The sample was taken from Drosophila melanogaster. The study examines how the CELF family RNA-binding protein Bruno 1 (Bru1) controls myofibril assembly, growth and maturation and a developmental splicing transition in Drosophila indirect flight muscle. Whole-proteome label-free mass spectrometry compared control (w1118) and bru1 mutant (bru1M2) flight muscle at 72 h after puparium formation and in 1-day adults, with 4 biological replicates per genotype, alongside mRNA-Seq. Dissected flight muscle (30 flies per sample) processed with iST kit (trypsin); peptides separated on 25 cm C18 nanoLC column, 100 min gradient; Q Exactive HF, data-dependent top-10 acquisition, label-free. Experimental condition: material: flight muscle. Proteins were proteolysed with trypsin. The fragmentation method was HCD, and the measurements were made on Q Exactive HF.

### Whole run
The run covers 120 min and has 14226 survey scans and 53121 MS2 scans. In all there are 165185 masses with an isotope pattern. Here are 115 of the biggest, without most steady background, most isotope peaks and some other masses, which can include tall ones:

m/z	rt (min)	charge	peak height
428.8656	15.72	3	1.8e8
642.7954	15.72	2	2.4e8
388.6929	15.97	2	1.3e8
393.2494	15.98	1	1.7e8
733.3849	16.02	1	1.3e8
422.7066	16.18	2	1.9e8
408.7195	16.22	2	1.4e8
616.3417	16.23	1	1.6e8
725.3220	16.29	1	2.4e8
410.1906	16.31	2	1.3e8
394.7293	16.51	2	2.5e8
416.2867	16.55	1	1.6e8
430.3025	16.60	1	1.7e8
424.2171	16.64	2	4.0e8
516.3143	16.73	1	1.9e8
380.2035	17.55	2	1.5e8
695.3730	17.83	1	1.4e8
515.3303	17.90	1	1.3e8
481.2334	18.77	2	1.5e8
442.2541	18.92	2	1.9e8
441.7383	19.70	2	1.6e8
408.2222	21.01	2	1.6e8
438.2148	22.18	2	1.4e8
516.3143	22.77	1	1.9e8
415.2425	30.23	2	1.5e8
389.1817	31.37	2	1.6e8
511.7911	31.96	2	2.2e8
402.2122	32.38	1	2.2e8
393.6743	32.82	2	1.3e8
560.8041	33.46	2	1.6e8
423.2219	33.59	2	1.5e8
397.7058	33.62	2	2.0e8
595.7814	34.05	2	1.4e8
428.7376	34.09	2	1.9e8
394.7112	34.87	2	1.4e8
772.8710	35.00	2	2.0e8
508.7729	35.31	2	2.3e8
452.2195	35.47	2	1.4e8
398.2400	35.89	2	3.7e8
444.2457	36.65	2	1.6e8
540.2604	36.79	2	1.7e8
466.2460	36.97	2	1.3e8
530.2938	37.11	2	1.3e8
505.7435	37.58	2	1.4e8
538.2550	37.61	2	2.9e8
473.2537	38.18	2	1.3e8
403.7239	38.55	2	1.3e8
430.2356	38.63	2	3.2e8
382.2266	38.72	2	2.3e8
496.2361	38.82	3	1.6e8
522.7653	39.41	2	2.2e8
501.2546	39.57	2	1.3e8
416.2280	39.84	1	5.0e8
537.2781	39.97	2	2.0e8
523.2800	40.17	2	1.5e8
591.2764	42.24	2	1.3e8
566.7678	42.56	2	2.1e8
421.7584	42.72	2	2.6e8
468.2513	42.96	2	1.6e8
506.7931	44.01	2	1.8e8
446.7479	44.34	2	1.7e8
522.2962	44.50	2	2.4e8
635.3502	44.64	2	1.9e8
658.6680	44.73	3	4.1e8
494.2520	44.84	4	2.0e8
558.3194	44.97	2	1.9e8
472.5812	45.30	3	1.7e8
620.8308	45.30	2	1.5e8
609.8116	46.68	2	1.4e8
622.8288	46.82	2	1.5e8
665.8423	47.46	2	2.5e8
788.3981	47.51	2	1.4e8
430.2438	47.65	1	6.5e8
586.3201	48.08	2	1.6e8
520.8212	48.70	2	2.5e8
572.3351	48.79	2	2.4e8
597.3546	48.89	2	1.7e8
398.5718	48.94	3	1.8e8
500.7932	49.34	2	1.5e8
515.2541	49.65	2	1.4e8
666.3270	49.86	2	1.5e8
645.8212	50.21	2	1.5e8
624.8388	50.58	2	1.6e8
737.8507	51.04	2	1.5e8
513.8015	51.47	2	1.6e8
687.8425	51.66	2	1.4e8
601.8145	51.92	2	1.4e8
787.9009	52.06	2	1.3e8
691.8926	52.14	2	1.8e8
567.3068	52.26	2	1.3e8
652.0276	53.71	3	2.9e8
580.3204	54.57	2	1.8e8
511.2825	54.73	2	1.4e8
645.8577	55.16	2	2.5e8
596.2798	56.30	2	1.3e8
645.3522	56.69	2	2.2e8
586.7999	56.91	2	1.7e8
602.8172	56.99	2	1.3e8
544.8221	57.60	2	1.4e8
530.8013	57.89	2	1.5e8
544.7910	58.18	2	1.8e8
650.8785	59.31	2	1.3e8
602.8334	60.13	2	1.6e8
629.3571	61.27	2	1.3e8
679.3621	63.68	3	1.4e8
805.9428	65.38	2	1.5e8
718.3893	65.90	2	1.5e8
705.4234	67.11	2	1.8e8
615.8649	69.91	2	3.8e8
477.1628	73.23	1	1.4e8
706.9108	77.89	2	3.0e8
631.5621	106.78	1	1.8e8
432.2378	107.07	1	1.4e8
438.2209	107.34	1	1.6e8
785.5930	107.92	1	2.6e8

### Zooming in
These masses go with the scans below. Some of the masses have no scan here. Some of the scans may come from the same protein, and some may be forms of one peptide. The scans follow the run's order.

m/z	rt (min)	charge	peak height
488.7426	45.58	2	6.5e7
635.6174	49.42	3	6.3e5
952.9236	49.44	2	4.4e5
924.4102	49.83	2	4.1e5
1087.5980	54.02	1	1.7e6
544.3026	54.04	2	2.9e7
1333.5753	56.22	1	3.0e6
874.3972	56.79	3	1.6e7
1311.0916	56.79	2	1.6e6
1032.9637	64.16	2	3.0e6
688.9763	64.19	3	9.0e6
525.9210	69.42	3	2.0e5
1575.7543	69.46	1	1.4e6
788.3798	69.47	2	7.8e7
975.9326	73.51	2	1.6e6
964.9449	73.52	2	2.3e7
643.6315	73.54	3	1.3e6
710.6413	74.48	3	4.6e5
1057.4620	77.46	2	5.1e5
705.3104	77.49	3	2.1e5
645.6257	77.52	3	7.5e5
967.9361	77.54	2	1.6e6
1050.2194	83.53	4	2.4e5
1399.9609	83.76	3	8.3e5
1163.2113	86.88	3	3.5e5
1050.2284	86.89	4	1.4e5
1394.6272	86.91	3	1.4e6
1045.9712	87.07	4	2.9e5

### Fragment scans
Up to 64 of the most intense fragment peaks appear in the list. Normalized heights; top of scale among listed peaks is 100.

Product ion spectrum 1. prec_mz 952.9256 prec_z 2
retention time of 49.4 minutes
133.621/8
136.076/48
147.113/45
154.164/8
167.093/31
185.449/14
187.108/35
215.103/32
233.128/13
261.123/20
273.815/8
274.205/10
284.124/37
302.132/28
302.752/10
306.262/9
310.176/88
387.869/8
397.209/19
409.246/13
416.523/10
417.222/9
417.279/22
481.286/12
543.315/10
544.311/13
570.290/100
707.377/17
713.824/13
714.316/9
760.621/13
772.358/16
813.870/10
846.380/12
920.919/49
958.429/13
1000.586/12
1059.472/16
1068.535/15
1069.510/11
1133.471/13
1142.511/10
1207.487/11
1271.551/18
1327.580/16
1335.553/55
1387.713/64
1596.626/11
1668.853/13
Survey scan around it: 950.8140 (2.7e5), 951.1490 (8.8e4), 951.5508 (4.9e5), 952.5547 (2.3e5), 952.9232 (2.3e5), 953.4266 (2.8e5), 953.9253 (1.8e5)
Suggested sequence: DVSIYH[+57.0215]ADTM[+15.9949]EPYYK
Match probability: 90%
Competing matches: -
Source protein: Larval serum protein 1 beta chain (Lsp1beta, P11996)
Peak assignments:
133.621/8 ?
136.076/48 imm Y
147.113/45 y1
154.164/8 ?
167.093/31 ?
185.449/14 ?
187.108/35 a2
215.103/32 b2
233.128/13 int. PY-28
261.123/20 int. PY
273.815/8 ?
274.205/10 ?
284.124/37 b3-18
302.132/28 b3
302.752/10 ?
306.262/9 ?
310.176/88 y2
387.869/8 ?
397.209/19 b4-18
409.246/13 ?
416.523/10 ?
417.222/9 ?
417.279/22 ?
481.286/12 ?
543.315/10 ?
544.311/13 ?
570.290/100 y4
707.377/17 ?
713.824/13 ?
714.316/9 ?
760.621/13 ?
772.358/16 b6
813.870/10 ?
846.380/12 y6
920.919/49 precursor-64^2+
958.429/13 b8
1000.586/12 ?
1059.472/16 b9
1068.535/15 ?
1069.510/11 ?
1133.471/13 y9
1142.511/10 b10-64
1207.487/11 ?
1271.551/18 b11-64
1327.580/16 y10
1335.553/55 b11
1387.713/64 ?
1596.626/11 ?
1668.853/13 ?

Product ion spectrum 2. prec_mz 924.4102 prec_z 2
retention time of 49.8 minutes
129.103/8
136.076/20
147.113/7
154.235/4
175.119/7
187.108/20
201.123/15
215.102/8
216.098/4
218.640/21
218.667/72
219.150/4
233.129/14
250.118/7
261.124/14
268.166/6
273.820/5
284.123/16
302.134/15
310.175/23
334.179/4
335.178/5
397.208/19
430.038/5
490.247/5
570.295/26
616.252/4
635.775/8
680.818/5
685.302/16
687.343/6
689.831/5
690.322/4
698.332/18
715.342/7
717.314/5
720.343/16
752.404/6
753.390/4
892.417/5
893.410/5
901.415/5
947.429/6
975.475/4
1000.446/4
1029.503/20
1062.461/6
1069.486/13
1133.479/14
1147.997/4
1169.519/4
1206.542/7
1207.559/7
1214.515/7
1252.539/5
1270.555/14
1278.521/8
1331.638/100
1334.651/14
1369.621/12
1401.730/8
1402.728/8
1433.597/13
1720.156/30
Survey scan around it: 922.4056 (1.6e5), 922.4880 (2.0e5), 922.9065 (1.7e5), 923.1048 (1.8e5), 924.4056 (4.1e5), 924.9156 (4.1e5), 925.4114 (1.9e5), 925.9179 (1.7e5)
Compared with scan 1, the neutral mass is about 57.03 Da lighter. Recurring here: scan 1's b2, b3, y1, y2, y4 and y9. Shifted by that mass: scan 1's b6 to 715.34, b8 to 901.42, b11 to 1278.52, y10 to 1270.56.
Suggested sequence: DVSIYHADTM[+15.9949]EPYYK
Match probability: 99%
Competing matches: -
Source protein: Larval serum protein 1 beta chain (Lsp1beta, P11996)
Peak assignments:
129.103/8 y1-18
136.076/20 imm Y
147.113/7 y1
154.235/4 ?
175.119/7 ?
187.108/20 a2
201.123/15 ?
215.102/8 b2
216.098/4 ?
218.640/21 ?
218.667/72 ?
219.150/4 ?
233.129/14 ?
250.118/7 ?
261.124/14 ?
268.166/6 ?
273.820/5 ?
284.123/16 b3-18
302.134/15 b3
310.175/23 y2
334.179/4 ?
335.178/5 ?
397.208/19 b4-18
430.038/5 ?
490.247/5 ?
570.295/26 y4
616.252/4 ?
635.775/8 y10^2+
680.818/5 ?
685.302/16 ?
687.343/6 a6
689.831/5 ?
690.322/4 ?
698.332/18 ?
715.342/7 b6
717.314/5 y11^2+
720.343/16 ?
752.404/6 ?
753.390/4 ?
892.417/5 precursor-64^2+
893.410/5 ?
901.415/5 b8
947.429/6 y7
975.475/4 ?
1000.446/4 ?
1029.503/20 ?
1062.461/6 y8
1069.486/13 y9-64
1133.479/14 y9
1147.997/4 ?
1169.519/4 ?
1206.542/7 y10-64
1207.559/7 ?
1214.515/7 ?
1252.539/5 y10-18
1270.555/14 y10
1278.521/8 b11
1331.638/100 ?
1334.651/14 ?
1369.621/12 ?
1401.730/8 ?
1402.728/8 ?
1433.597/13 y11
1720.156/30 ?

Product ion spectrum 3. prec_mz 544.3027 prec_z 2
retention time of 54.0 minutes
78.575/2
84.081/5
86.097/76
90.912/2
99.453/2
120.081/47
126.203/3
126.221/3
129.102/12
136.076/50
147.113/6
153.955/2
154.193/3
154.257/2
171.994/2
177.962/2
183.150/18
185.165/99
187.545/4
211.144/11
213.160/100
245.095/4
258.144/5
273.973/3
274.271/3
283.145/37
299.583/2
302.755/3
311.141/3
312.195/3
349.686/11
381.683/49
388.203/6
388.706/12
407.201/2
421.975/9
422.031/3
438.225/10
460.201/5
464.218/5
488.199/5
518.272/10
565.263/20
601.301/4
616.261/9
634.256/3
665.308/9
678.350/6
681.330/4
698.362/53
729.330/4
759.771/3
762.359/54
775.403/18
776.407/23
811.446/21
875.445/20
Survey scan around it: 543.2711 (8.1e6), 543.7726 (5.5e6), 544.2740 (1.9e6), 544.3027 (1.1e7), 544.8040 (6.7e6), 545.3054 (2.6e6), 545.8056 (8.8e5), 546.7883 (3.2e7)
Suggested sequence: LVLPM[+15.9949]GWQK
Match probability: 99%
Competing matches: -
Source protein: Larval serum protein 1 beta chain (Lsp1beta, P11996)
Peak assignments:
78.575/2 ?
84.081/5 imm K-17
86.097/76 imm L/I
90.912/2 ?
99.453/2 ?
120.081/47 ?
126.203/3 ?
126.221/3 ?
129.102/12 y1-18
136.076/50 ?
147.113/6 y1
153.955/2 ?
154.193/3 ?
154.257/2 ?
171.994/2 ?
177.962/2 ?
183.150/18 int. LP-28
185.165/99 a2
187.545/4 ?
211.144/11 int. LP
213.160/100 b2
245.095/4 int. PM[+15.9949]
258.144/5 y2-17
273.973/3 ?
274.271/3 ?
283.145/37 ?
299.583/2 ?
302.755/3 ?
311.141/3 ?
312.195/3 ?
349.686/11 y6-64^2+
381.683/49 y6^2+
388.203/6 ?
388.706/12 ?
407.201/2 ?
421.975/9 ?
422.031/3 ?
438.225/10 y7^2+
460.201/5 ?
464.218/5 ?
488.199/5 int. PM[+15.9949]GW
518.272/10 y4
565.263/20 ?
601.301/4 ?
616.261/9 ?
634.256/3 ?
665.308/9 y5
678.350/6 ?
681.330/4 ?
698.362/53 y6-64
729.330/4 ?
759.771/3 ?
762.359/54 y6
775.403/18 ?
776.407/23 ?
811.446/21 y7-64
875.445/20 y7
Likely co-fragmented peptide: FYPLTGMEK [z=2] - 311.14 b2, 464.22 y4, 565.26 y5, 678.35 y6, 775.40 y7

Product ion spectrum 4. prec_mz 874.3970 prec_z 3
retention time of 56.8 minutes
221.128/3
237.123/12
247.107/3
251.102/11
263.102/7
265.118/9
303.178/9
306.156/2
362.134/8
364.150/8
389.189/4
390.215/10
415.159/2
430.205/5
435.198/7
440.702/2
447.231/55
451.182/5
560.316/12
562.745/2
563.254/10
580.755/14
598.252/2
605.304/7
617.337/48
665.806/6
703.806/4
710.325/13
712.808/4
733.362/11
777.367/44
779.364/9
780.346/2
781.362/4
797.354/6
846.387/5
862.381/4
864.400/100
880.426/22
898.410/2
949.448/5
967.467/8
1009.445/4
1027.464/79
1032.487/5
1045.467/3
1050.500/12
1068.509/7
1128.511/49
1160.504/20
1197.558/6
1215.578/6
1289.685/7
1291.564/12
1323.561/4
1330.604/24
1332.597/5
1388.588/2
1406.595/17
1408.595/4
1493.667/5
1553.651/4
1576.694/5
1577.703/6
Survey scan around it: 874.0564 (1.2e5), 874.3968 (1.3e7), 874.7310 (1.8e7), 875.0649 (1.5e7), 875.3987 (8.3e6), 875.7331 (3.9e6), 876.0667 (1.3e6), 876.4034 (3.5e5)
Suggested sequence: VAPAHEQFSTFDYTYSC[+57.0215]GIGSGAR
Match probability: 99%
Competing matches: -
Source protein: Larval serum protein 1 beta chain (Lsp1beta, P11996)
Peak assignments:
221.128/3 ?
237.123/12 int. YT-28
247.107/3 int. YT-18
251.102/11 int. YS
263.102/7 int. FD
265.118/9 int. YT
303.178/9 y3
306.156/2 int. PAH
362.134/8 ?
364.150/8 int. TFD
389.189/4 y8^2+
390.215/10 ?
415.159/2 ?
430.205/5 y5-17
435.198/7 int. PAHE
440.702/2 ?
447.231/55 y5
451.182/5 int. STFD
560.316/12 y6
562.745/2 ?
563.254/10 int. PAHEQ
580.755/14 ?
598.252/2 ?
605.304/7 b6
617.337/48 y7
665.806/6 b12^2+
703.806/4 y13^2+
710.325/13 int. PAHEQF
712.808/4 ?
733.362/11 b7
777.367/44 y8
779.364/9 ?
780.346/2 ?
781.362/4 ?
797.354/6 ?
846.387/5 y9-18
862.381/4 y16-18^2+
864.400/100 y9
880.426/22 b8
898.410/2 ?
949.448/5 b9-18
967.467/8 b9
1009.445/4 y10-18
1027.464/79 y10
1032.487/5 ?
1045.467/3 ?
1050.500/12 b10-18
1068.509/7 b10
1128.511/49 y11
1160.504/20 ?
1197.558/6 b11-18
1215.578/6 b11
1289.685/7 ?
1291.564/12 y12
1323.561/4 ?
1330.604/24 b12
1332.597/5 ?
1388.588/2 y13-18
1406.595/17 y13
1408.595/4 ?
1493.667/5 b13
1553.651/4 ?
1576.694/5 b14-18
1577.703/6 b14-17

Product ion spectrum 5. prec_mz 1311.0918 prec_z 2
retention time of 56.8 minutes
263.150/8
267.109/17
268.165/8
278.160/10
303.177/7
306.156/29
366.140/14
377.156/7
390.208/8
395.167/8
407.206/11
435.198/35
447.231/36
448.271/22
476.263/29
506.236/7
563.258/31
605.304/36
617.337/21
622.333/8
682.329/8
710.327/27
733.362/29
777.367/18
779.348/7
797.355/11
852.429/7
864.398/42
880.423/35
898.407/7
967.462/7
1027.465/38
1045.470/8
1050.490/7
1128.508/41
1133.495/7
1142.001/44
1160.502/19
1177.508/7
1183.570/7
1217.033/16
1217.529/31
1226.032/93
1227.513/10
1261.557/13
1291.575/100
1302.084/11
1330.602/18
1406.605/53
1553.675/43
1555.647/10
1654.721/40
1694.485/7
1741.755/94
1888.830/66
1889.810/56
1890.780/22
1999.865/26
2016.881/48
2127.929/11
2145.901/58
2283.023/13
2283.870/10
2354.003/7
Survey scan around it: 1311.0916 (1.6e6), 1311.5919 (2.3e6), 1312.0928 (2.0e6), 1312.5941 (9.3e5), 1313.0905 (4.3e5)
Same neutral mass as scan 4, in a different charge state and at about the same time. Recurring here: scan 4's y5, y7, y8, y9, y10, y11, y12 and y13.
Suggested sequence: VAPAHEQFSTFDYTYSC[+57.0215]GIGSGAR
Match probability: 99%
Competing matches: -
Source protein: Larval serum protein 1 beta chain (Lsp1beta, P11996)
Peak assignments:
263.150/8 ?
267.109/17 int. HE
268.165/8 b3
278.160/10 ?
303.177/7 y3
306.156/29 int. PAH
366.140/14 ?
377.156/7 int. HEQ-18
390.208/8 y4
395.167/8 int. HEQ
407.206/11 ?
435.198/35 int. PAHE
447.231/36 y5
448.271/22 ?
476.263/29 b5
506.236/7 ?
563.258/31 int. PAHEQ
605.304/36 b6
617.337/21 y7
622.333/8 ?
682.329/8 ?
710.327/27 int. PAHEQF
733.362/29 b7
777.367/18 y8
779.348/7 ?
797.355/11 ?
852.429/7 ?
864.398/42 y9
880.423/35 b8
898.407/7 ?
967.462/7 b9
1027.465/38 y10
1045.470/8 ?
1050.490/7 b10-18
1128.508/41 y11
1133.495/7 y20-17^2+
1142.001/44 y20^2+
1160.502/19 ?
1177.508/7 y21^2+
1183.570/7 ?
1217.033/16 y22-18^2+
1217.529/31 y22-17^2+
1226.032/93 y22^2+
1227.513/10 ?
1261.557/13 y23^2+
1291.575/100 y12
1302.084/11 precursor-18^2+
1330.602/18 b12
1406.605/53 y13
1553.675/43 y14
1555.647/10 ?
1654.721/40 y15
1694.485/7 ?
1741.755/94 y16
1888.830/66 y17
1889.810/56 ?
1890.780/22 ?
1999.865/26 y18-17
2016.881/48 y18
2127.929/11 y19-18
2145.901/58 y19
2283.023/13 ?
2283.870/10 ?
2354.003/7 y21

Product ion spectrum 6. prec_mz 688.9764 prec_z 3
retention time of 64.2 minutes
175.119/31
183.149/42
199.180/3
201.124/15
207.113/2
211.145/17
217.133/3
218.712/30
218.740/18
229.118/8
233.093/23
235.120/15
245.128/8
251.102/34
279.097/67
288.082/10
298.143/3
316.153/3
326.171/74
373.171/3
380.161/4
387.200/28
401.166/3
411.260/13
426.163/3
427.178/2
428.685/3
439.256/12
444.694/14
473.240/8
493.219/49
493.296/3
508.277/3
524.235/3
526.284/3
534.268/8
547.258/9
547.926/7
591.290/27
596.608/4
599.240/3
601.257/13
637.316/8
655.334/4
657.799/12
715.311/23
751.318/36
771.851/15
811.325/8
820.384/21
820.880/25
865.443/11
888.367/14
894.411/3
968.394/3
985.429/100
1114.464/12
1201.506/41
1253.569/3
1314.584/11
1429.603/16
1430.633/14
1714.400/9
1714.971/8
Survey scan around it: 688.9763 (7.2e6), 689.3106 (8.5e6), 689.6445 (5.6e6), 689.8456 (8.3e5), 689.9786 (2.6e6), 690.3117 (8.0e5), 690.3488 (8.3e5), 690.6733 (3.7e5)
Suggested sequence: YDFPLDISEPHC[+57.0215]GFPDR
Match probability: 99%
Competing matches: -
Source protein: Larval serum protein 1 beta chain (Lsp1beta, P11996)
Peak assignments:
175.119/31 y1
183.149/42 int. PL-28
199.180/3 ?
201.124/15 int. IS
207.113/2 ?
211.145/17 int. PL
217.133/3 int. FP-28
218.712/30 ?
218.740/18 ?
229.118/8 int. LD
233.093/23 ?
235.120/15 int. PH
245.128/8 int. FP
251.102/34 a2
279.097/67 b2
288.082/10 ?
298.143/3 ?
316.153/3 ?
326.171/74 int. PLD
373.171/3 ?
380.161/4 ?
387.200/28 y3
401.166/3 ?
411.260/13 ?
426.163/3 b3
427.178/2 ?
428.685/3 ?
439.256/12 int. PLDI
444.694/14 y7^2+
473.240/8 int. DFPL
493.219/49 y8^2+
493.296/3 ?
508.277/3 ?
524.235/3 ?
526.284/3 int. PLDIS
534.268/8 y4
547.258/9 y14^3+
547.926/7 ?
591.290/27 y5
596.608/4 ?
599.240/3 int. PHC[+57.0215]GF
601.257/13 y10^2+
637.316/8 ?
655.334/4 int. PLDISE
657.799/12 b11^2+
715.311/23 y12^2+
751.318/36 b6
771.851/15 y13^2+
811.325/8 ?
820.384/21 y14^2+
820.880/25 y14^2+ 13C
865.443/11 ?
888.367/14 y7
894.411/3 ?
968.394/3 y8-17
985.429/100 y8
1114.464/12 y9
1201.506/41 y10
1253.569/3 ?
1314.584/11 b11
1429.603/16 y12
1430.633/14 ?
1714.400/9 ?
1714.971/8 ?

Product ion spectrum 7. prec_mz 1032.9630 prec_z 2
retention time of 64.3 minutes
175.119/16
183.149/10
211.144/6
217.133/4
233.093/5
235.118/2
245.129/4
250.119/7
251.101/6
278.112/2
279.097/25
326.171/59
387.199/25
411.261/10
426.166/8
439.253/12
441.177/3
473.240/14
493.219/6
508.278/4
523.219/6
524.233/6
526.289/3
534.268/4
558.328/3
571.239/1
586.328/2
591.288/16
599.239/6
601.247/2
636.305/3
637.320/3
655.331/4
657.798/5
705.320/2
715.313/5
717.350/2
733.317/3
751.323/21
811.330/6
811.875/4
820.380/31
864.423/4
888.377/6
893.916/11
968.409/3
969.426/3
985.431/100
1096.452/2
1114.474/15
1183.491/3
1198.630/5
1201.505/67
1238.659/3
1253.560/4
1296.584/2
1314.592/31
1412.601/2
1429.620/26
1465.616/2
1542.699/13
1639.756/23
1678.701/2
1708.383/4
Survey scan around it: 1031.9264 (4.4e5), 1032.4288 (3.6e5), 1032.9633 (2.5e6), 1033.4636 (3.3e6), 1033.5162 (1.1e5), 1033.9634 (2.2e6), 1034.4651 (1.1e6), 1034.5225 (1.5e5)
The same neutral mass as scan 6, at another charge and at about the same time. Shared peaks include that scan's y7, y8, y8^2+, y9, y10, y12, y12^2+ and y14^2+.
Suggested sequence: YDFPLDISEPHC[+57.0215]GFPDR
Match probability: 99%
Competing matches: -
Source protein: Larval serum protein 1 beta chain (Lsp1beta, P11996)
Peak assignments:
175.119/16 y1
183.149/10 int. PL-28
211.144/6 int. PL
217.133/4 int. FP-28
233.093/5 ?
235.118/2 int. PH
245.129/4 int. FP
250.119/7 ?
251.101/6 a2
278.112/2 ?
279.097/25 b2
326.171/59 int. PLD
387.199/25 y3
411.261/10 ?
426.166/8 b3
439.253/12 int. PLDI
441.177/3 ?
473.240/14 int. DFPL
493.219/6 y8^2+
508.278/4 ?
523.219/6 b4
524.233/6 ?
526.289/3 int. PLDIS
534.268/4 y4
558.328/3 ?
571.239/1 ?
586.328/2 ?
591.288/16 y5
599.239/6 int. PHC[+57.0215]GF
601.247/2 ?
636.305/3 b5
637.320/3 ?
655.331/4 int. PLDISE
657.798/5 b11^2+
705.320/2 ?
715.313/5 y12^2+
717.350/2 ?
733.317/3 b6-18
751.323/21 b6
811.330/6 ?
811.875/4 ?
820.380/31 y14^2+
864.423/4 ?
888.377/6 y7
893.916/11 y15^2+
968.409/3 y8-17
969.426/3 ?
985.431/100 y8
1096.452/2 ?
1114.474/15 y9
1183.491/3 y10-18
1198.630/5 ?
1201.505/67 y10
1238.659/3 ?
1253.560/4 ?
1296.584/2 b11-18
1314.592/31 b11
1412.601/2 y12-17
1429.620/26 y12
1465.616/2 ?
1542.699/13 y13
1639.756/23 y14
1678.701/2 ?
1708.383/4 ?

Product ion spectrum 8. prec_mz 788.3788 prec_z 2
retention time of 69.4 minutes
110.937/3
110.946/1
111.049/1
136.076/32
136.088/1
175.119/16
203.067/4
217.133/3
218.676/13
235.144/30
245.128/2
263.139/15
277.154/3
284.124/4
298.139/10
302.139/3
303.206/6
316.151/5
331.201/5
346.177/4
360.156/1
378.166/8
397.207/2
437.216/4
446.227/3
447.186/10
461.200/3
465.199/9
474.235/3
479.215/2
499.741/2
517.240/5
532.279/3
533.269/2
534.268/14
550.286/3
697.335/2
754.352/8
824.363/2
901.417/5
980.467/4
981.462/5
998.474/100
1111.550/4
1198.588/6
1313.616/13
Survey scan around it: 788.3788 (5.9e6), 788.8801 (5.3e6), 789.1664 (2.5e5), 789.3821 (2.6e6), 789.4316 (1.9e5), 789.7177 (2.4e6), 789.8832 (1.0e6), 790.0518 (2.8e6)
Suggested sequence: YVDSLPFGYPFDR
Match probability: 99%
Competing matches: -
Source protein: Larval serum protein 1 beta chain (Lsp1beta, P11996)
Peak assignments:
110.937/3 ?
110.946/1 ?
111.049/1 ?
136.076/32 imm Y
136.088/1 ?
175.119/16 y1
203.067/4 int. DS
217.133/3 ?
218.676/13 ?
235.144/30 a2
245.128/2 b2-18
263.139/15 b2
277.154/3 ?
284.124/4 ?
298.139/10 int. DSL-18
302.139/3 ?
303.206/6 ?
316.151/5 int. DSL
331.201/5 ?
346.177/4 ?
360.156/1 b3-18
378.166/8 b3
397.207/2 ?
437.216/4 y3
446.227/3 ?
447.186/10 b4-18
461.200/3 ?
465.199/9 b4
474.235/3 ?
479.215/2 ?
499.741/2 y8^2+
517.240/5 y4-17
532.279/3 ?
533.269/2 ?
534.268/14 y4
550.286/3 ?
697.335/2 y5
754.352/8 y6
824.363/2 ?
901.417/5 y7
980.467/4 y8-18
981.462/5 y8-18 13C
998.474/100 y8
1111.550/4 y9
1198.588/6 y10
1313.616/13 y11

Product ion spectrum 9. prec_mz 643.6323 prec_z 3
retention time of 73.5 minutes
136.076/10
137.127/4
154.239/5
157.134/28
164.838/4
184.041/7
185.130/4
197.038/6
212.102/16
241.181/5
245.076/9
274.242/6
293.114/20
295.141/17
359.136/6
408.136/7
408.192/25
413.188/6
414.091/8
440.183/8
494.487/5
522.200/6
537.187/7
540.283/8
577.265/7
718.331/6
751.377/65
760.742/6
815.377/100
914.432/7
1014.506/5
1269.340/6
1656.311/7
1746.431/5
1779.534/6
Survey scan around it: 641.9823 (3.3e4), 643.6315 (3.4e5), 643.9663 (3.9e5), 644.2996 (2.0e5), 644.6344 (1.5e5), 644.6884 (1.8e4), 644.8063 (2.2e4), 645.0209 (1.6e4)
Suggested sequence: AIDEYEFFVPNM[+15.9949]YFK
Match probability: 90%
Competing matches: -
Source protein: Larval serum protein 1 beta chain (Lsp1beta, P11996)
Peak assignments:
136.076/10 imm Y
137.127/4 ?
154.239/5 ?
157.134/28 a2
164.838/4 ?
184.041/7 ?
185.130/4 b2
197.038/6 ?
212.102/16 int. PN
241.181/5 ?
245.076/9 int. DE
274.242/6 ?
293.114/20 int. EY
295.141/17 ?
359.136/6 int. PNM[+15.9949]
408.136/7 ?
408.192/25 y6^2+
413.188/6 ?
414.091/8 ?
440.183/8 int. YEF
494.487/5 ?
522.200/6 int. PNM[+15.9949]Y
537.187/7 int. DEYE
540.283/8 y4-64
577.265/7 ?
718.331/6 y5
751.377/65 y6-64
760.742/6 ?
815.377/100 y6
914.432/7 y7
1014.506/5 ?
1269.340/6 ?
1656.311/7 ?
1746.431/5 ?
1779.534/6 ?

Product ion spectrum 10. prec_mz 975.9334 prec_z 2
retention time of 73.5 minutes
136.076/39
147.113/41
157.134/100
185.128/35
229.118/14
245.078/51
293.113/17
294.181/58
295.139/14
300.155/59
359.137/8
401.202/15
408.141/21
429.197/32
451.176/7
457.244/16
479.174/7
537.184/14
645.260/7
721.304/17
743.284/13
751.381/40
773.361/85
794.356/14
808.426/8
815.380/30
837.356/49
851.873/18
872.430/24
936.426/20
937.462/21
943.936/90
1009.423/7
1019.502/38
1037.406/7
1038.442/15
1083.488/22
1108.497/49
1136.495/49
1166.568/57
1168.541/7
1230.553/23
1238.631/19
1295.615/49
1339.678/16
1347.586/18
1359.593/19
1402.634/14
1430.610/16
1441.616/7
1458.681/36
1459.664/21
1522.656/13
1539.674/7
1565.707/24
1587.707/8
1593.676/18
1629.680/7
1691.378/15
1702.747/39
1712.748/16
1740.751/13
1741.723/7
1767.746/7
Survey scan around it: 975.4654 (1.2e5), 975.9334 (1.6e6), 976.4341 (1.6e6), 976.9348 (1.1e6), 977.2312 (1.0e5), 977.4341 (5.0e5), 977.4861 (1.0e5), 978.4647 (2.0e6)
Suggested sequence: not identified

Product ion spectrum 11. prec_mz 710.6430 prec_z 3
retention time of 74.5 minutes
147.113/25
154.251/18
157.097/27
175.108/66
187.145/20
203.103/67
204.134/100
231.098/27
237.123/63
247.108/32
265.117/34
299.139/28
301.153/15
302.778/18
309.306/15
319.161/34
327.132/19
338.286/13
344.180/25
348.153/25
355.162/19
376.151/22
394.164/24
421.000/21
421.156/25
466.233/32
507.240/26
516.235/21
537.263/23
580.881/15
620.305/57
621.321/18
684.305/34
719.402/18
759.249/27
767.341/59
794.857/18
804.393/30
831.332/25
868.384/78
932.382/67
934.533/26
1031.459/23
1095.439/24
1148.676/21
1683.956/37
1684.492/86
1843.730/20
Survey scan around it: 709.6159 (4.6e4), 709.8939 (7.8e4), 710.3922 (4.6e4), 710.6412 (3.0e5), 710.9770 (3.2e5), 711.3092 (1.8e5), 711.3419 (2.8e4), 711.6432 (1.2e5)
Suggested sequence: TTYTELYYYTM[+15.9949]M[+15.9949]AFDGK
Match probability: 99%
Competing matches: -
Source protein: Larval serum protein 1 beta chain (Lsp1beta, P11996) (or a close relative)
Peak assignments:
147.113/25 y1
154.251/18 ?
157.097/27 ?
175.108/66 a2
187.145/20 ?
203.103/67 b2
204.134/100 y2
231.098/27 ?
237.123/63 ?
247.108/32 ?
265.117/34 ?
299.139/28 ?
301.153/15 y3-18
302.778/18 ?
309.306/15 ?
319.161/34 y3
327.132/19 ?
338.286/13 ?
344.180/25 int. TEL
348.153/25 b3-18
355.162/19 ?
376.151/22 int. YTE-18
394.164/24 int. YTE
421.000/21 ?
421.156/25 ?
466.233/32 y4
507.240/26 ?
516.235/21 ?
537.263/23 y5
580.881/15 ?
620.305/57 y6-64
621.321/18 ?
684.305/34 y6
719.402/18 ?
759.249/27 ?
767.341/59 y7-64
794.857/18 ?
804.393/30 ?
831.332/25 y7
868.384/78 y8-64
932.382/67 y8
934.533/26 ?
1031.459/23 ?
1095.439/24 y9
1148.676/21 ?
1683.956/37 ?
1684.492/86 ?
1843.730/20 ?

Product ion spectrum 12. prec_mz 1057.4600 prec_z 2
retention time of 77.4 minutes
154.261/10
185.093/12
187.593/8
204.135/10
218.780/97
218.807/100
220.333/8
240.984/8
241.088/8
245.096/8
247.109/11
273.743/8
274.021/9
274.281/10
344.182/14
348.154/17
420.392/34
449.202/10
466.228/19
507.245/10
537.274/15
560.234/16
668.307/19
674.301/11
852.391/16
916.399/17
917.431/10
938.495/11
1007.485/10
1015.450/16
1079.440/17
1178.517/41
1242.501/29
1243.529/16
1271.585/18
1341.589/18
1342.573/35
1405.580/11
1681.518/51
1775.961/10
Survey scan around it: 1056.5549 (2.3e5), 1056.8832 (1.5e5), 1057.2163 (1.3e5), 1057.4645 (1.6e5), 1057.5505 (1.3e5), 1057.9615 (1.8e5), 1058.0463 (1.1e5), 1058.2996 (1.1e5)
Against scan 11, the neutral mass is about 16.00 Da lighter. Shared peaks include that scan's y2, y4 and y5. Moved by the same mass: scan 11's y6 to 668.31, y8 to 916.40, y9 to 1079.44.
Suggested sequence: TTYTELYYYTM[+15.9949]MAFDGK
Match probability: 98%
Competing matches: -
Source protein: Larval serum protein 1 beta chain (Lsp1beta, P11996) (or a close relative)
Peak assignments:
154.261/10 ?
185.093/12 b2-18
187.593/8 ?
204.135/10 y2
218.780/97 ?
218.807/100 ?
220.333/8 ?
240.984/8 ?
241.088/8 ?
245.096/8 ?
247.109/11 ?
273.743/8 ?
274.021/9 ?
274.281/10 ?
344.182/14 int. TEL
348.154/17 b3-18
420.392/34 ?
449.202/10 b4-18
466.228/19 y4
507.245/10 int. YTEL
537.274/15 y5
560.234/16 ?
668.307/19 y6
674.301/11 ?
852.391/16 y8-64
916.399/17 y8
917.431/10 ?
938.495/11 ?
1007.485/10 ?
1015.450/16 y9-64
1079.440/17 y9
1178.517/41 y10-64
1242.501/29 y10
1243.529/16 ?
1271.585/18 ?
1341.589/18 y11-64
1342.573/35 ?
1405.580/11 y11
1681.518/51 ?
1775.961/10 ?

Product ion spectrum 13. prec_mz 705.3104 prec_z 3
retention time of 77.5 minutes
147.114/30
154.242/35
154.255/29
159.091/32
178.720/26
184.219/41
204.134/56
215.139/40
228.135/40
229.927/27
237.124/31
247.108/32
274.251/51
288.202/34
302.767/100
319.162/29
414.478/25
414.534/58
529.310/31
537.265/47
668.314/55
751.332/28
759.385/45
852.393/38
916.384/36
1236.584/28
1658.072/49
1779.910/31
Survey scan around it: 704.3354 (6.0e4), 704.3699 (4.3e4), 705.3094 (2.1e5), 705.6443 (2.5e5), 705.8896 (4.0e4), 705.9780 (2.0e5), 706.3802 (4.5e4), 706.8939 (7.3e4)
Same neutral mass as scan 12, at another charge and at about the same time. Recurring here: scan 12's y2, y5, y6 and y8.
Suggested sequence: TTYTELYYYTM[+15.9949]MAFDGK
Match probability: 85%
Competing matches: anything else (confidence 15%)
Source protein: Larval serum protein 1 beta chain (Lsp1beta, P11996) (or a close relative)
Peak assignments:
147.114/30 y1
154.242/35 ?
154.255/29 ?
159.091/32 ?
178.720/26 ?
184.219/41 ?
204.134/56 y2
215.139/40 ?
228.135/40 ?
229.927/27 ?
237.124/31 ?
247.108/32 ?
274.251/51 ?
288.202/34 ?
302.767/100 ?
319.162/29 y3
414.478/25 ?
414.534/58 ?
529.310/31 ?
537.265/47 y5
668.314/55 y6
751.332/28 y12-17^2+
759.385/45 ?
852.393/38 y8-64
916.384/36 y8
1236.584/28 ?
1658.072/49 ?
1779.910/31 ?

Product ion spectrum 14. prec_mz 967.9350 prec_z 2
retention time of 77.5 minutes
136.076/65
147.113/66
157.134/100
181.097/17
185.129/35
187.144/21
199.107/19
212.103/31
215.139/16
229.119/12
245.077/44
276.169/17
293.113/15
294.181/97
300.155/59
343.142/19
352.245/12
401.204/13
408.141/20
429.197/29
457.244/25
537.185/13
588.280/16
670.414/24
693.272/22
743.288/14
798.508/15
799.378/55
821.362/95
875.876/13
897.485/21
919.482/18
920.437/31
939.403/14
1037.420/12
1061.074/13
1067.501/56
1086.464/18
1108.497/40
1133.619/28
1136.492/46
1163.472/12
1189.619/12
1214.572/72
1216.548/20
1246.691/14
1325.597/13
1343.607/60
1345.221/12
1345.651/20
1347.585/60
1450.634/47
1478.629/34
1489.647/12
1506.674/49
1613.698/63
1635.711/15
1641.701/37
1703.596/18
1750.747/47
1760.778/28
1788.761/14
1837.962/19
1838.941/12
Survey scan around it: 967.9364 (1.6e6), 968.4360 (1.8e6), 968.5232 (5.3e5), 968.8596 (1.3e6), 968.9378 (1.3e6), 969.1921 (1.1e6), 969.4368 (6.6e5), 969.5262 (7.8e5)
Suggested sequence: AIDEYEFFVPNMYFK with a sodium ion in place of a proton (+21.982 Da); the site is not settled
Match probability: 90%
Competing matches: -
Source protein: Larval serum protein 1 beta chain (Lsp1beta, P11996)
Peak assignments:
136.076/65 imm Y
147.113/66 y1
157.134/100 a2
181.097/17 ?
185.129/35 b2
187.144/21 ?
199.107/19 ?
212.103/31 int. PN
215.139/16 ?
229.119/12 int. ID
245.077/44 int. DE
276.169/17 y2-18
293.113/15 int. EY
294.181/97 y2
300.155/59 b3
343.142/19 int. PNM
352.245/12 ?
401.204/13 a4
408.141/20 int. DEY
429.197/29 b4
457.244/25 y3
537.185/13 ?
588.280/16 y4
670.414/24 ?
693.272/22 ?
743.288/14 b6
798.508/15 ?
799.378/55 y6
821.362/95 ?
875.876/13 y13^2+
897.485/21 ?
919.482/18 ?
920.437/31 ?
939.403/14 ?
1037.420/12 b8
1061.074/13 ?
1067.501/56 ?
1086.464/18 ?
1108.497/40 a9
1133.619/28 ?
1136.492/46 b9
1163.472/12 ?
1189.619/12 ?
1214.572/72 ?
1216.548/20 ?
1246.691/14 ?
1325.597/13 y10-18
1343.607/60 y10
1345.221/12 ?
1345.651/20 ?
1347.585/60 b11
1450.634/47 a12
1478.629/34 b12
1489.647/12 y11-17
1506.674/49 y11
1613.698/63 a13
1635.711/15 y12
1641.701/37 b13
1703.596/18 ?
1750.747/47 y13
1760.778/28 ?
1788.761/14 b14
1837.962/19 ?
1838.941/12 ?

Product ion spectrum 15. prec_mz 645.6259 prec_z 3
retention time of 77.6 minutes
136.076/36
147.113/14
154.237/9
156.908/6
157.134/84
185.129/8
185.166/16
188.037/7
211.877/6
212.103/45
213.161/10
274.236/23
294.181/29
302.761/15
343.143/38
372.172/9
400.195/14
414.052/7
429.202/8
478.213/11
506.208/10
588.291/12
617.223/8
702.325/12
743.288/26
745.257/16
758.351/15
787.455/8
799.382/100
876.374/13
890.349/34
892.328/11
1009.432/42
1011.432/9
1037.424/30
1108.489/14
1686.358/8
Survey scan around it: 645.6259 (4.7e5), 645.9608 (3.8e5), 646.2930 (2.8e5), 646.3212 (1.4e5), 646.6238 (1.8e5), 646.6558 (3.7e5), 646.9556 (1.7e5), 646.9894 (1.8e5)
Same neutral mass as scan 14, in a different charge state and at about the same time. The peaks in common include scan 14's b2, b4, b6, b8, y1, y2, y4 and y6.
Suggested sequence: AIDEYEFFVPNMYFK + a sodium ion in place of a proton (+21.982 Da) (site open)
Match probability: 90%
Competing matches: -
Source protein: Larval serum protein 1 beta chain (Lsp1beta, P11996)
Peak assignments:
136.076/36 imm Y
147.113/14 y1
154.237/9 ?
156.908/6 ?
157.134/84 a2
185.129/8 b2
185.166/16 ?
188.037/7 ?
211.877/6 ?
212.103/45 int. PN
213.161/10 ?
274.236/23 ?
294.181/29 y2
302.761/15 ?
343.143/38 int. PNM
372.172/9 ?
400.195/14 y6^2+
414.052/7 ?
429.202/8 b4
478.213/11 ?
506.208/10 int. PNMY
588.291/12 y4
617.223/8 ?
702.325/12 y5
743.288/26 b6
745.257/16 ?
758.351/15 ?
787.455/8 ?
799.382/100 y6
876.374/13 ?
890.349/34 b7
892.328/11 ?
1009.432/42 a8
1011.432/9 ?
1037.424/30 b8
1108.489/14 ?
1686.358/8 ?

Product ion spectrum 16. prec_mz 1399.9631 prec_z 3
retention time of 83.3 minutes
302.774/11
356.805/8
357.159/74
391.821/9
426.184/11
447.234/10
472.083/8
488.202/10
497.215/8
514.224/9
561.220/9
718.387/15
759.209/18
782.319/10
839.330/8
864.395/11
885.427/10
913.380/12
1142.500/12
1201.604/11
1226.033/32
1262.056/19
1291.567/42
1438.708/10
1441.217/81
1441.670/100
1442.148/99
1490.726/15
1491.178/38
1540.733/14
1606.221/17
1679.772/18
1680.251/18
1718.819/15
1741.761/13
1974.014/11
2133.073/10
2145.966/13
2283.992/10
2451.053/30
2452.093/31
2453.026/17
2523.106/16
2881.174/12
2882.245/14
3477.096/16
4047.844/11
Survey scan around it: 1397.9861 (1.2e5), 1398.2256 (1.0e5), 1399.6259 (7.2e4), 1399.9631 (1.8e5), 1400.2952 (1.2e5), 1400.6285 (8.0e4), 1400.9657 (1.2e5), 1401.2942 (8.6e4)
Suggested sequence: GM[+15.9949]PMQMFFMVVPYVAPAHEQ[+0.9840]FSTFDYTYSC[+57.0215]GIGSGAR at M+1
Match probability: 90%
Competing matches: -
Source protein: Larval serum protein 1 beta chain (Lsp1beta, P11996)
Peak assignments:
302.774/11 ?
356.805/8 ?
357.159/74 int. PMQ
391.821/9 ?
426.184/11 ?
447.234/10 y5
472.083/8 ?
488.202/10 int. PMQM
497.215/8 ?
514.224/9 ?
561.220/9 b5
718.387/15 ?
759.209/18 ?
782.319/10 ?
839.330/8 b7
864.395/11 y9
885.427/10 ?
913.380/12 ?
1142.500/12 y20^2+
1201.604/11 ?
1226.033/32 ?
1262.056/19 y23^2+
1291.567/42 y12
1438.708/10 ?
1441.217/81 ?
1441.670/100 y26^2+
1442.148/99 ?
1490.726/15 ?
1491.178/38 y27^2+
1540.733/14 y28^2+
1606.221/17 y29^2+
1679.772/18 y30^2+
1680.251/18 ?
1718.819/15 ?
1741.761/13 y16
1974.014/11 ?
2133.073/10 ?
2145.966/13 ?
2283.992/10 y20
2451.053/30 ?
2452.093/31 y22
2453.026/17 ?
2523.106/16 y23
2881.174/12 ?
2882.245/14 y26
3477.096/16 ?
4047.844/11 ?

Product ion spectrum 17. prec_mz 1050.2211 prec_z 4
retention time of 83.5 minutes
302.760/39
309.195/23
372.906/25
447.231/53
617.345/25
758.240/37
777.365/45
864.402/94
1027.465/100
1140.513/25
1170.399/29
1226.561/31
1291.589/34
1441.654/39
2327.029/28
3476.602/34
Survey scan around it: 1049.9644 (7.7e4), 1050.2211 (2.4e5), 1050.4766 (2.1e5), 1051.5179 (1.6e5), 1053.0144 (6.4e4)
Suggested sequence: GMPMQMFFM[+15.9949]VVPYVAPAHEQFSTFDYTYSC[+57.0215]GIGSGAR at M+2
Match probability: 15%
Competing matches: GMPMQM[+15.9949]FFMVVPYVAPAHEQFSTFDYTYSC[+57.0215]GIGSGAR at M+2 (confidence 15%); GMPM[+15.9949]QMFFMVVPYVAPAHEQFSTFDYTYSC[+57.0215]GIGSGAR at M+2 (confidence 15%); GM[+15.9949]PMQMFFMVVPYVAPAHEQFSTFDYTYSC[+57.0215]GIGSGAR at M+2 (confidence 15%); anything else (confidence 40%)
These differ only in where the modification sits.
Source protein: Larval serum protein 1 beta chain (Lsp1beta, P11996), if the peptide is right
Peak assignments (best match):
302.760/39 ?
309.195/23 ?
372.906/25 ?
447.231/53 y5
617.345/25 y7
758.240/37 ?
777.365/45 y8
864.402/94 y9
1027.465/100 y10
1140.513/25 ?
1170.399/29 ?
1226.561/31 ?
1291.589/34 y12
1441.654/39 ?
2327.029/28 ?
3476.602/34 ?

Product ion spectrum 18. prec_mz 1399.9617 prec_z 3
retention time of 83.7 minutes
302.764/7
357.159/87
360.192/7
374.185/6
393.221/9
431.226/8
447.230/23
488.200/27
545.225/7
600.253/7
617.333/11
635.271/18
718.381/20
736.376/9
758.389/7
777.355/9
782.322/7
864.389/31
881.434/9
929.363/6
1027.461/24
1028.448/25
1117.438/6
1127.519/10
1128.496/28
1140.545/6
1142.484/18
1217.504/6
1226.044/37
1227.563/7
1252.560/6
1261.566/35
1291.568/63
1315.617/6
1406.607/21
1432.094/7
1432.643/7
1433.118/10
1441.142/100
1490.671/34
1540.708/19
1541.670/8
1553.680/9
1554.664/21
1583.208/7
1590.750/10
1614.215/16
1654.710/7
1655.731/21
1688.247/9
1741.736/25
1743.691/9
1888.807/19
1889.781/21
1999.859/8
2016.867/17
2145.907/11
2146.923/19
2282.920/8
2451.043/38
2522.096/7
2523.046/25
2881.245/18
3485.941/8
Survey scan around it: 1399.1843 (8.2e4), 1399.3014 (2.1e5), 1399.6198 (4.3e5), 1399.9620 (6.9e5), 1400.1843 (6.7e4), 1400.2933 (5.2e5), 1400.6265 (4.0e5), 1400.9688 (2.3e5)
Suggested sequence: GMPMQMFFM[+15.9949]VVPYVAPAHEQFSTFDYTYSC[+57.0215]GIGSGAR at M+2
Match probability: 60%
Competing matches: GMPMQM[+15.9949]FFMVVPYVAPAHEQFSTFDYTYSC[+57.0215]GIGSGAR at M+2 (confidence 30%)
These differ only in where the modification sits.
Source protein: Larval serum protein 1 beta chain (Lsp1beta, P11996)
Peak assignments (best match):
302.764/7 ?
357.159/87 int. PMQ
360.192/7 int. VPY
374.185/6 ?
393.221/9 ?
431.226/8 int. PYVA
447.230/23 y5
488.200/27 int. MPMQ
545.225/7 b5
600.253/7 ?
617.333/11 y7
635.271/18 ?
718.381/20 ?
736.376/9 ?
758.389/7 ?
777.355/9 y8
782.322/7 ?
864.389/31 y9
881.434/9 ?
929.363/6 ?
1027.461/24 y10
1028.448/25 ?
1117.438/6 b9
1127.519/10 ?
1128.496/28 y11
1140.545/6 ?
1142.484/18 ?
1217.504/6 y22-17^2+
1226.044/37 y22^2+
1227.563/7 ?
1252.560/6 y23-18^2+
1261.566/35 y23^2+
1291.568/63 y12
1315.617/6 ?
1406.607/21 y13
1432.094/7 ?
1432.643/7 y26-17^2+
1433.118/10 ?
1441.142/100 y26^2+
1490.671/34 y27^2+
1540.708/19 ?
1541.670/8 ?
1553.680/9 y14
1554.664/21 ?
1583.208/7 ?
1590.750/10 ?
1614.215/16 ?
1654.710/7 y15
1655.731/21 ?
1688.247/9 ?
1741.736/25 y16
1743.691/9 ?
1888.807/19 y17
1889.781/21 ?
1999.859/8 y18-17
2016.867/17 y18
2145.907/11 y19
2146.923/19 y19 13C
2282.920/8 ?
2451.043/38 y22
2522.096/7 y23
2523.046/25 ?
2881.245/18 y26
3485.941/8 ?

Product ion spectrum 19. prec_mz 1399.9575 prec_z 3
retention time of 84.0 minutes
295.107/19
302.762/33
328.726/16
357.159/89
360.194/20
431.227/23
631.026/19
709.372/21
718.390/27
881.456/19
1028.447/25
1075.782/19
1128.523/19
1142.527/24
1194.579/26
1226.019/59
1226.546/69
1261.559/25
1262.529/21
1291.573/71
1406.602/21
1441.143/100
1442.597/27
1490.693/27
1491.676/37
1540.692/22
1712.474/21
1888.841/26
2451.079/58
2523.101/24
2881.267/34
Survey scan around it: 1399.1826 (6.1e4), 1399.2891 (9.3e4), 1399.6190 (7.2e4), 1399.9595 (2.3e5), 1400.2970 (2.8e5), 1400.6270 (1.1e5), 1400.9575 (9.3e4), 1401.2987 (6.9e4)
Suggested sequence: GMPMQM[+15.9949]FFMVVPYVAPAHEQFSTFDYTYSC[+57.0215]GIGSGAR at M+2
Match probability: 15%
Competing matches: GMPMQMFFM[+15.9949]VVPYVAPAHEQFSTFDYTYSC[+57.0215]GIGSGAR at M+2 (confidence 15%); GMPM[+15.9949]QMFFMVVPYVAPAHEQFSTFDYTYSC[+57.0215]GIGSGAR at M+2 (confidence 15%); GM[+15.9949]PMQMFFMVVPYVAPAHEQFSTFDYTYSC[+57.0215]GIGSGAR at M+2 (confidence 10%); anything else (confidence 45%)
These differ only in where the modification sits.
Source protein: Larval serum protein 1 beta chain (Lsp1beta, P11996), if the peptide is right
Peak assignments (best match):
295.107/19 ?
302.762/33 ?
328.726/16 ?
357.159/89 int. PMQ
360.194/20 int. VPY
431.227/23 int. PYVA
631.026/19 ?
709.372/21 ?
718.390/27 ?
881.456/19 ?
1028.447/25 ?
1075.782/19 ?
1128.523/19 y11
1142.527/24 ?
1194.579/26 ?
1226.019/59 y22^2+
1226.546/69 ?
1261.559/25 y23^2+
1262.529/21 ?
1291.573/71 y12
1406.602/21 y13
1441.143/100 y26^2+
1442.597/27 ?
1490.693/27 y27^2+
1491.676/37 ?
1540.692/22 ?
1712.474/21 ?
1888.841/26 y17
2451.079/58 y22
2523.101/24 ?
2881.267/34 y26

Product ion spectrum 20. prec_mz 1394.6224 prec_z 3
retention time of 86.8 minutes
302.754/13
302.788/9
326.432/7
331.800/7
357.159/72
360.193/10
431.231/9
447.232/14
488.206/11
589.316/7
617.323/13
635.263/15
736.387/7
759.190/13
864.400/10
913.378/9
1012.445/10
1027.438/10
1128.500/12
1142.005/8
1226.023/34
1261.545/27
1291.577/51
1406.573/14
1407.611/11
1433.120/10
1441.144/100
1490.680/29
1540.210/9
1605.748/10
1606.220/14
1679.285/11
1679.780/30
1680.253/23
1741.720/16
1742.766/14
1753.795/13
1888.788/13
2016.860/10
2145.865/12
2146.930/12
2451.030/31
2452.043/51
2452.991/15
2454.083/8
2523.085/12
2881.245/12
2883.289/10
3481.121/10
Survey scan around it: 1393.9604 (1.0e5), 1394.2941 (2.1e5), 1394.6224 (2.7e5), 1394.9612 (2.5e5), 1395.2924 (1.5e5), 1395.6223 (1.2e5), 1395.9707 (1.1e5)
Suggested sequence: GMPMQMFFMVVPYVAPAHEQFSTFDYTYSC[+57.0215]GIGSGAR at M+2
Match probability: 55%
Competing matches: GMPMQ[+0.9840]MFFMVVPYVAPAHEQFSTFDYTYSC[+57.0215]GIGSGAR at M+1 (confidence 30%)
The extra dalton could be deamidation or an isotope peak.
Source protein: Larval serum protein 1 beta chain (Lsp1beta, P11996)
Peak assignments (best match):
302.754/13 ?
302.788/9 ?
326.432/7 ?
331.800/7 ?
357.159/72 int. PMQ
360.193/10 int. VPY
431.231/9 ?
447.232/14 y5
488.206/11 ?
589.316/7 ?
617.323/13 y7
635.263/15 int. PMQMF
736.387/7 ?
759.190/13 ?
864.400/10 y9
913.378/9 ?
1012.445/10 ?
1027.438/10 y10
1128.500/12 y11
1142.005/8 y20^2+
1226.023/34 y22^2+
1261.545/27 y23^2+
1291.577/51 y12
1406.573/14 y13
1407.611/11 ?
1433.120/10 ?
1441.144/100 y26^2+
1490.680/29 y27^2+
1540.210/9 y28^2+
1605.748/10 y29^2+
1606.220/14 ?
1679.285/11 y30^2+
1679.780/30 y30^2+ 13C
1680.253/23 ?
1741.720/16 y16
1742.766/14 ?
1753.795/13 ?
1888.788/13 y17
2016.860/10 y18
2145.865/12 y19
2146.930/12 b19-17
2451.030/31 y22
2452.043/51 y22 13C
2452.991/15 ?
2454.083/8 ?
2523.085/12 ?
2881.245/12 y26
2883.289/10 ?
3481.121/10 ?

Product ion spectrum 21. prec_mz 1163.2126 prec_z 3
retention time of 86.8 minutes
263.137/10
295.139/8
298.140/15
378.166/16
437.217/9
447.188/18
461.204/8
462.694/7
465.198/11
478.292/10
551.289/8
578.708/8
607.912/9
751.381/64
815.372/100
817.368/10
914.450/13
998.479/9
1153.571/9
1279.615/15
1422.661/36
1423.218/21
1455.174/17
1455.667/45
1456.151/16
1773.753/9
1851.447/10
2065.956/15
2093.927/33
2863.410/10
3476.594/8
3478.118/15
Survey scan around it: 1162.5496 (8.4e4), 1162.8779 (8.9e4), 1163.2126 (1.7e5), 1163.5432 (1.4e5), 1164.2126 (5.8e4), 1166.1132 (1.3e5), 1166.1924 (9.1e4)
Suggested sequence: YVDSLPFGYPFDRAIDEYEFFVPNM[+15.9949]YFK at M+2
Match probability: 60%
Competing matches: anything else (confidence 40%)
Source protein: Larval serum protein 1 beta chain (Lsp1beta, P11996), if the peptide is right
Peak assignments:
263.137/10 b2
295.139/8 ?
298.140/15 ?
378.166/16 b3
437.217/9 ?
447.188/18 b4-18
461.204/8 ?
462.694/7 ?
465.198/11 b4
478.292/10 ?
551.289/8 ?
578.708/8 ?
607.912/9 ?
751.381/64 y6-64
815.372/100 y6
817.368/10 ?
914.450/13 y7
998.479/9 ?
1153.571/9 ?
1279.615/15 ?
1422.661/36 ?
1423.218/21 ?
1455.174/17 ?
1455.667/45 ?
1456.151/16 ?
1773.753/9 ?
1851.447/10 ?
2065.956/15 ?
2093.927/33 ?
2863.410/10 ?
3476.594/8 ?
3478.118/15 ?

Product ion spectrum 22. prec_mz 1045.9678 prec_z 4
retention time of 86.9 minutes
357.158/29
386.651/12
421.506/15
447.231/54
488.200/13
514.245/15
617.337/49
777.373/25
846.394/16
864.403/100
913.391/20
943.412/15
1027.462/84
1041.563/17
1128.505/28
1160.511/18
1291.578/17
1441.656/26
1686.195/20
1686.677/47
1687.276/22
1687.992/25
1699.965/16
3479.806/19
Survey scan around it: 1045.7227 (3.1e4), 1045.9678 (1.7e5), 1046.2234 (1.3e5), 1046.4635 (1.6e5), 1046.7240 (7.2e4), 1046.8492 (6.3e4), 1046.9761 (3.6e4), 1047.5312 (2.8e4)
Suggested sequence: GMPMQMFFMVVPYVAPAHEQ[+0.9840]FSTFDYTYSC[+57.0215]GIGSGAR
Match probability: 35%
Competing matches: GMPMQMFFMVVPYVAPAHEQFSTFDYTYSC[+57.0215]GIGSGAR at M+1 (confidence 15%); GMPMQ[+0.9840]MFFMVVPYVAPAHEQFSTFDYTYSC[+57.0215]GIGSGAR (confidence 10%); anything else (confidence 40%)
The extra dalton could be deamidation or an isotope peak.
Source protein: Larval serum protein 1 beta chain (Lsp1beta, P11996), if the peptide is right
Peak assignments (best match):
357.158/29 int. PMQ
386.651/12 ?
421.506/15 ?
447.231/54 y5
488.200/13 int. MPMQ
514.245/15 y10^2+
617.337/49 y7
777.373/25 y8
846.394/16 y9-18
864.403/100 y9
913.391/20 ?
943.412/15 ?
1027.462/84 y10
1041.563/17 ?
1128.505/28 y11
1160.511/18 ?
1291.578/17 y12
1441.656/26 y26^2+
1686.195/20 ?
1686.677/47 ?
1687.276/22 ?
1687.992/25 ?
1699.965/16 ?
3479.806/19 ?

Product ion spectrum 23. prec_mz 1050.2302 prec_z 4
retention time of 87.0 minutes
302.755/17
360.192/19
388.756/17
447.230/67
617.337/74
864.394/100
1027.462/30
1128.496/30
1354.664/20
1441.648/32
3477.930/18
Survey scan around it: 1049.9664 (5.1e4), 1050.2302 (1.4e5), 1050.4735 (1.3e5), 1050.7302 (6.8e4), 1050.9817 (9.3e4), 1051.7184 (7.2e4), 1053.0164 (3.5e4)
Suggested sequence: GMPMQMFFM[+15.9949]VVPYVAPAHEQFSTFDYTYSC[+57.0215]GIGSGAR at M+2
Match probability: 15%
Competing matches: GMPMQM[+15.9949]FFMVVPYVAPAHEQFSTFDYTYSC[+57.0215]GIGSGAR at M+2 (confidence 15%); GMPM[+15.9949]QMFFMVVPYVAPAHEQFSTFDYTYSC[+57.0215]GIGSGAR at M+2 (confidence 15%); GM[+15.9949]PMQMFFMVVPYVAPAHEQFSTFDYTYSC[+57.0215]GIGSGAR at M+2 (confidence 15%); anything else (confidence 40%)
These differ only in where the modification sits.
Source protein: Larval serum protein 1 beta chain (Lsp1beta, P11996), if the peptide is right
Peak assignments (best match):
302.755/17 ?
360.192/19 int. VPY
388.756/17 ?
447.230/67 y5
617.337/74 y7
864.394/100 y9
1027.462/30 y10
1128.496/30 y11
1354.664/20 ?
1441.648/32 ?
3477.930/18 ?

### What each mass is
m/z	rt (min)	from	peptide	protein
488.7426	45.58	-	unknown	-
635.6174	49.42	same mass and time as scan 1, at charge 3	DVSIYH[+57.0215]ADTM[+15.9949]EPYYK	Lsp1beta
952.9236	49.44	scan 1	DVSIYH[+57.0215]ADTM[+15.9949]EPYYK	Lsp1beta
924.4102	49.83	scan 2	DVSIYHADTM[+15.9949]EPYYK	Lsp1beta
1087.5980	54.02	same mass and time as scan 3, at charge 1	LVLPM[+15.9949]GWQK	Lsp1beta
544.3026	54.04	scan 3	LVLPM[+15.9949]GWQK	Lsp1beta
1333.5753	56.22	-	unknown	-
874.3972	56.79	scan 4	VAPAHEQFSTFDYTYSC[+57.0215]GIGSGAR	Lsp1beta
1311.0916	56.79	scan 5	VAPAHEQFSTFDYTYSC[+57.0215]GIGSGAR	Lsp1beta
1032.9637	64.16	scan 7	YDFPLDISEPHC[+57.0215]GFPDR	Lsp1beta
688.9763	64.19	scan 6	YDFPLDISEPHC[+57.0215]GFPDR	Lsp1beta
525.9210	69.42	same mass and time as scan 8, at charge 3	YVDSLPFGYPFDR	Lsp1beta
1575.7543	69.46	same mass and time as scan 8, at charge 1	YVDSLPFGYPFDR	Lsp1beta
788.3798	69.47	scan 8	YVDSLPFGYPFDR	Lsp1beta
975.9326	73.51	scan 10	unknown	-
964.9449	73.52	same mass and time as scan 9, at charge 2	AIDEYEFFVPNM[+15.9949]YFK	Lsp1beta
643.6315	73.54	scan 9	AIDEYEFFVPNM[+15.9949]YFK	Lsp1beta
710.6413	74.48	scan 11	TTYTELYYYTM[+15.9949]M[+15.9949]AFDGK	Lsp1beta (or a close relative)
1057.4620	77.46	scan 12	TTYTELYYYTM[+15.9949]MAFDGK	Lsp1beta (or a close relative)
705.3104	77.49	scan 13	TTYTELYYYTM[+15.9949]MAFDGK	Lsp1beta (or a close relative)
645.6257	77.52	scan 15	AIDEYEFFVPNMYFK with a sodium ion in place of a proton (+21.982 Da) (unlocalised)	Lsp1beta
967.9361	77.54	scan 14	AIDEYEFFVPNMYFK with a sodium ion in place of a proton (+21.982 Da) (unlocalised)	Lsp1beta
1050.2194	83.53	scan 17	GMPMQMFFM[+15.9949]VVPYVAPAHEQFSTFDYTYSC[+57.0215]GIGSGAR at M+2 (only a guess)	Lsp1beta, if the peptide is right
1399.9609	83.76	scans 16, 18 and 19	GM[+15.9949]PMQMFFMVVPYVAPAHEQ[+0.9840]FSTFDYTYSC[+57.0215]GIGSGAR at M+1	Lsp1beta
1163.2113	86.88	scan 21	YVDSLPFGYPFDRAIDEYEFFVPNM[+15.9949]YFK at M+2 (uncertain)	Lsp1beta, if the peptide is right
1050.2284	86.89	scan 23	GMPMQMFFM[+15.9949]VVPYVAPAHEQFSTFDYTYSC[+57.0215]GIGSGAR at M+2 (only a guess)	Lsp1beta, if the peptide is right
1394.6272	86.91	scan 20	GMPMQMFFMVVPYVAPAHEQFSTFDYTYSC[+57.0215]GIGSGAR at M+2 (uncertain)	Lsp1beta
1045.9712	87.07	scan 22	GMPMQMFFMVVPYVAPAHEQ[+0.9840]FSTFDYTYSC[+57.0215]GIGSGAR (only a guess)	Lsp1beta, if the peptide is right

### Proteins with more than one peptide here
- Scans 1, 2, 3, 4, 5, 6, 7, 8, 9, 11, 12, 13, 14, 15, 16, 18 and 20: 8 peptides of Larval serum protein 1 beta chain (Lsp1beta, P11996). These scans cover residues 642-764 of its 789 residues. 1 of the peptides could also come from a close relative. Scans 17, 19, 21, 22 and 23 may belong here too.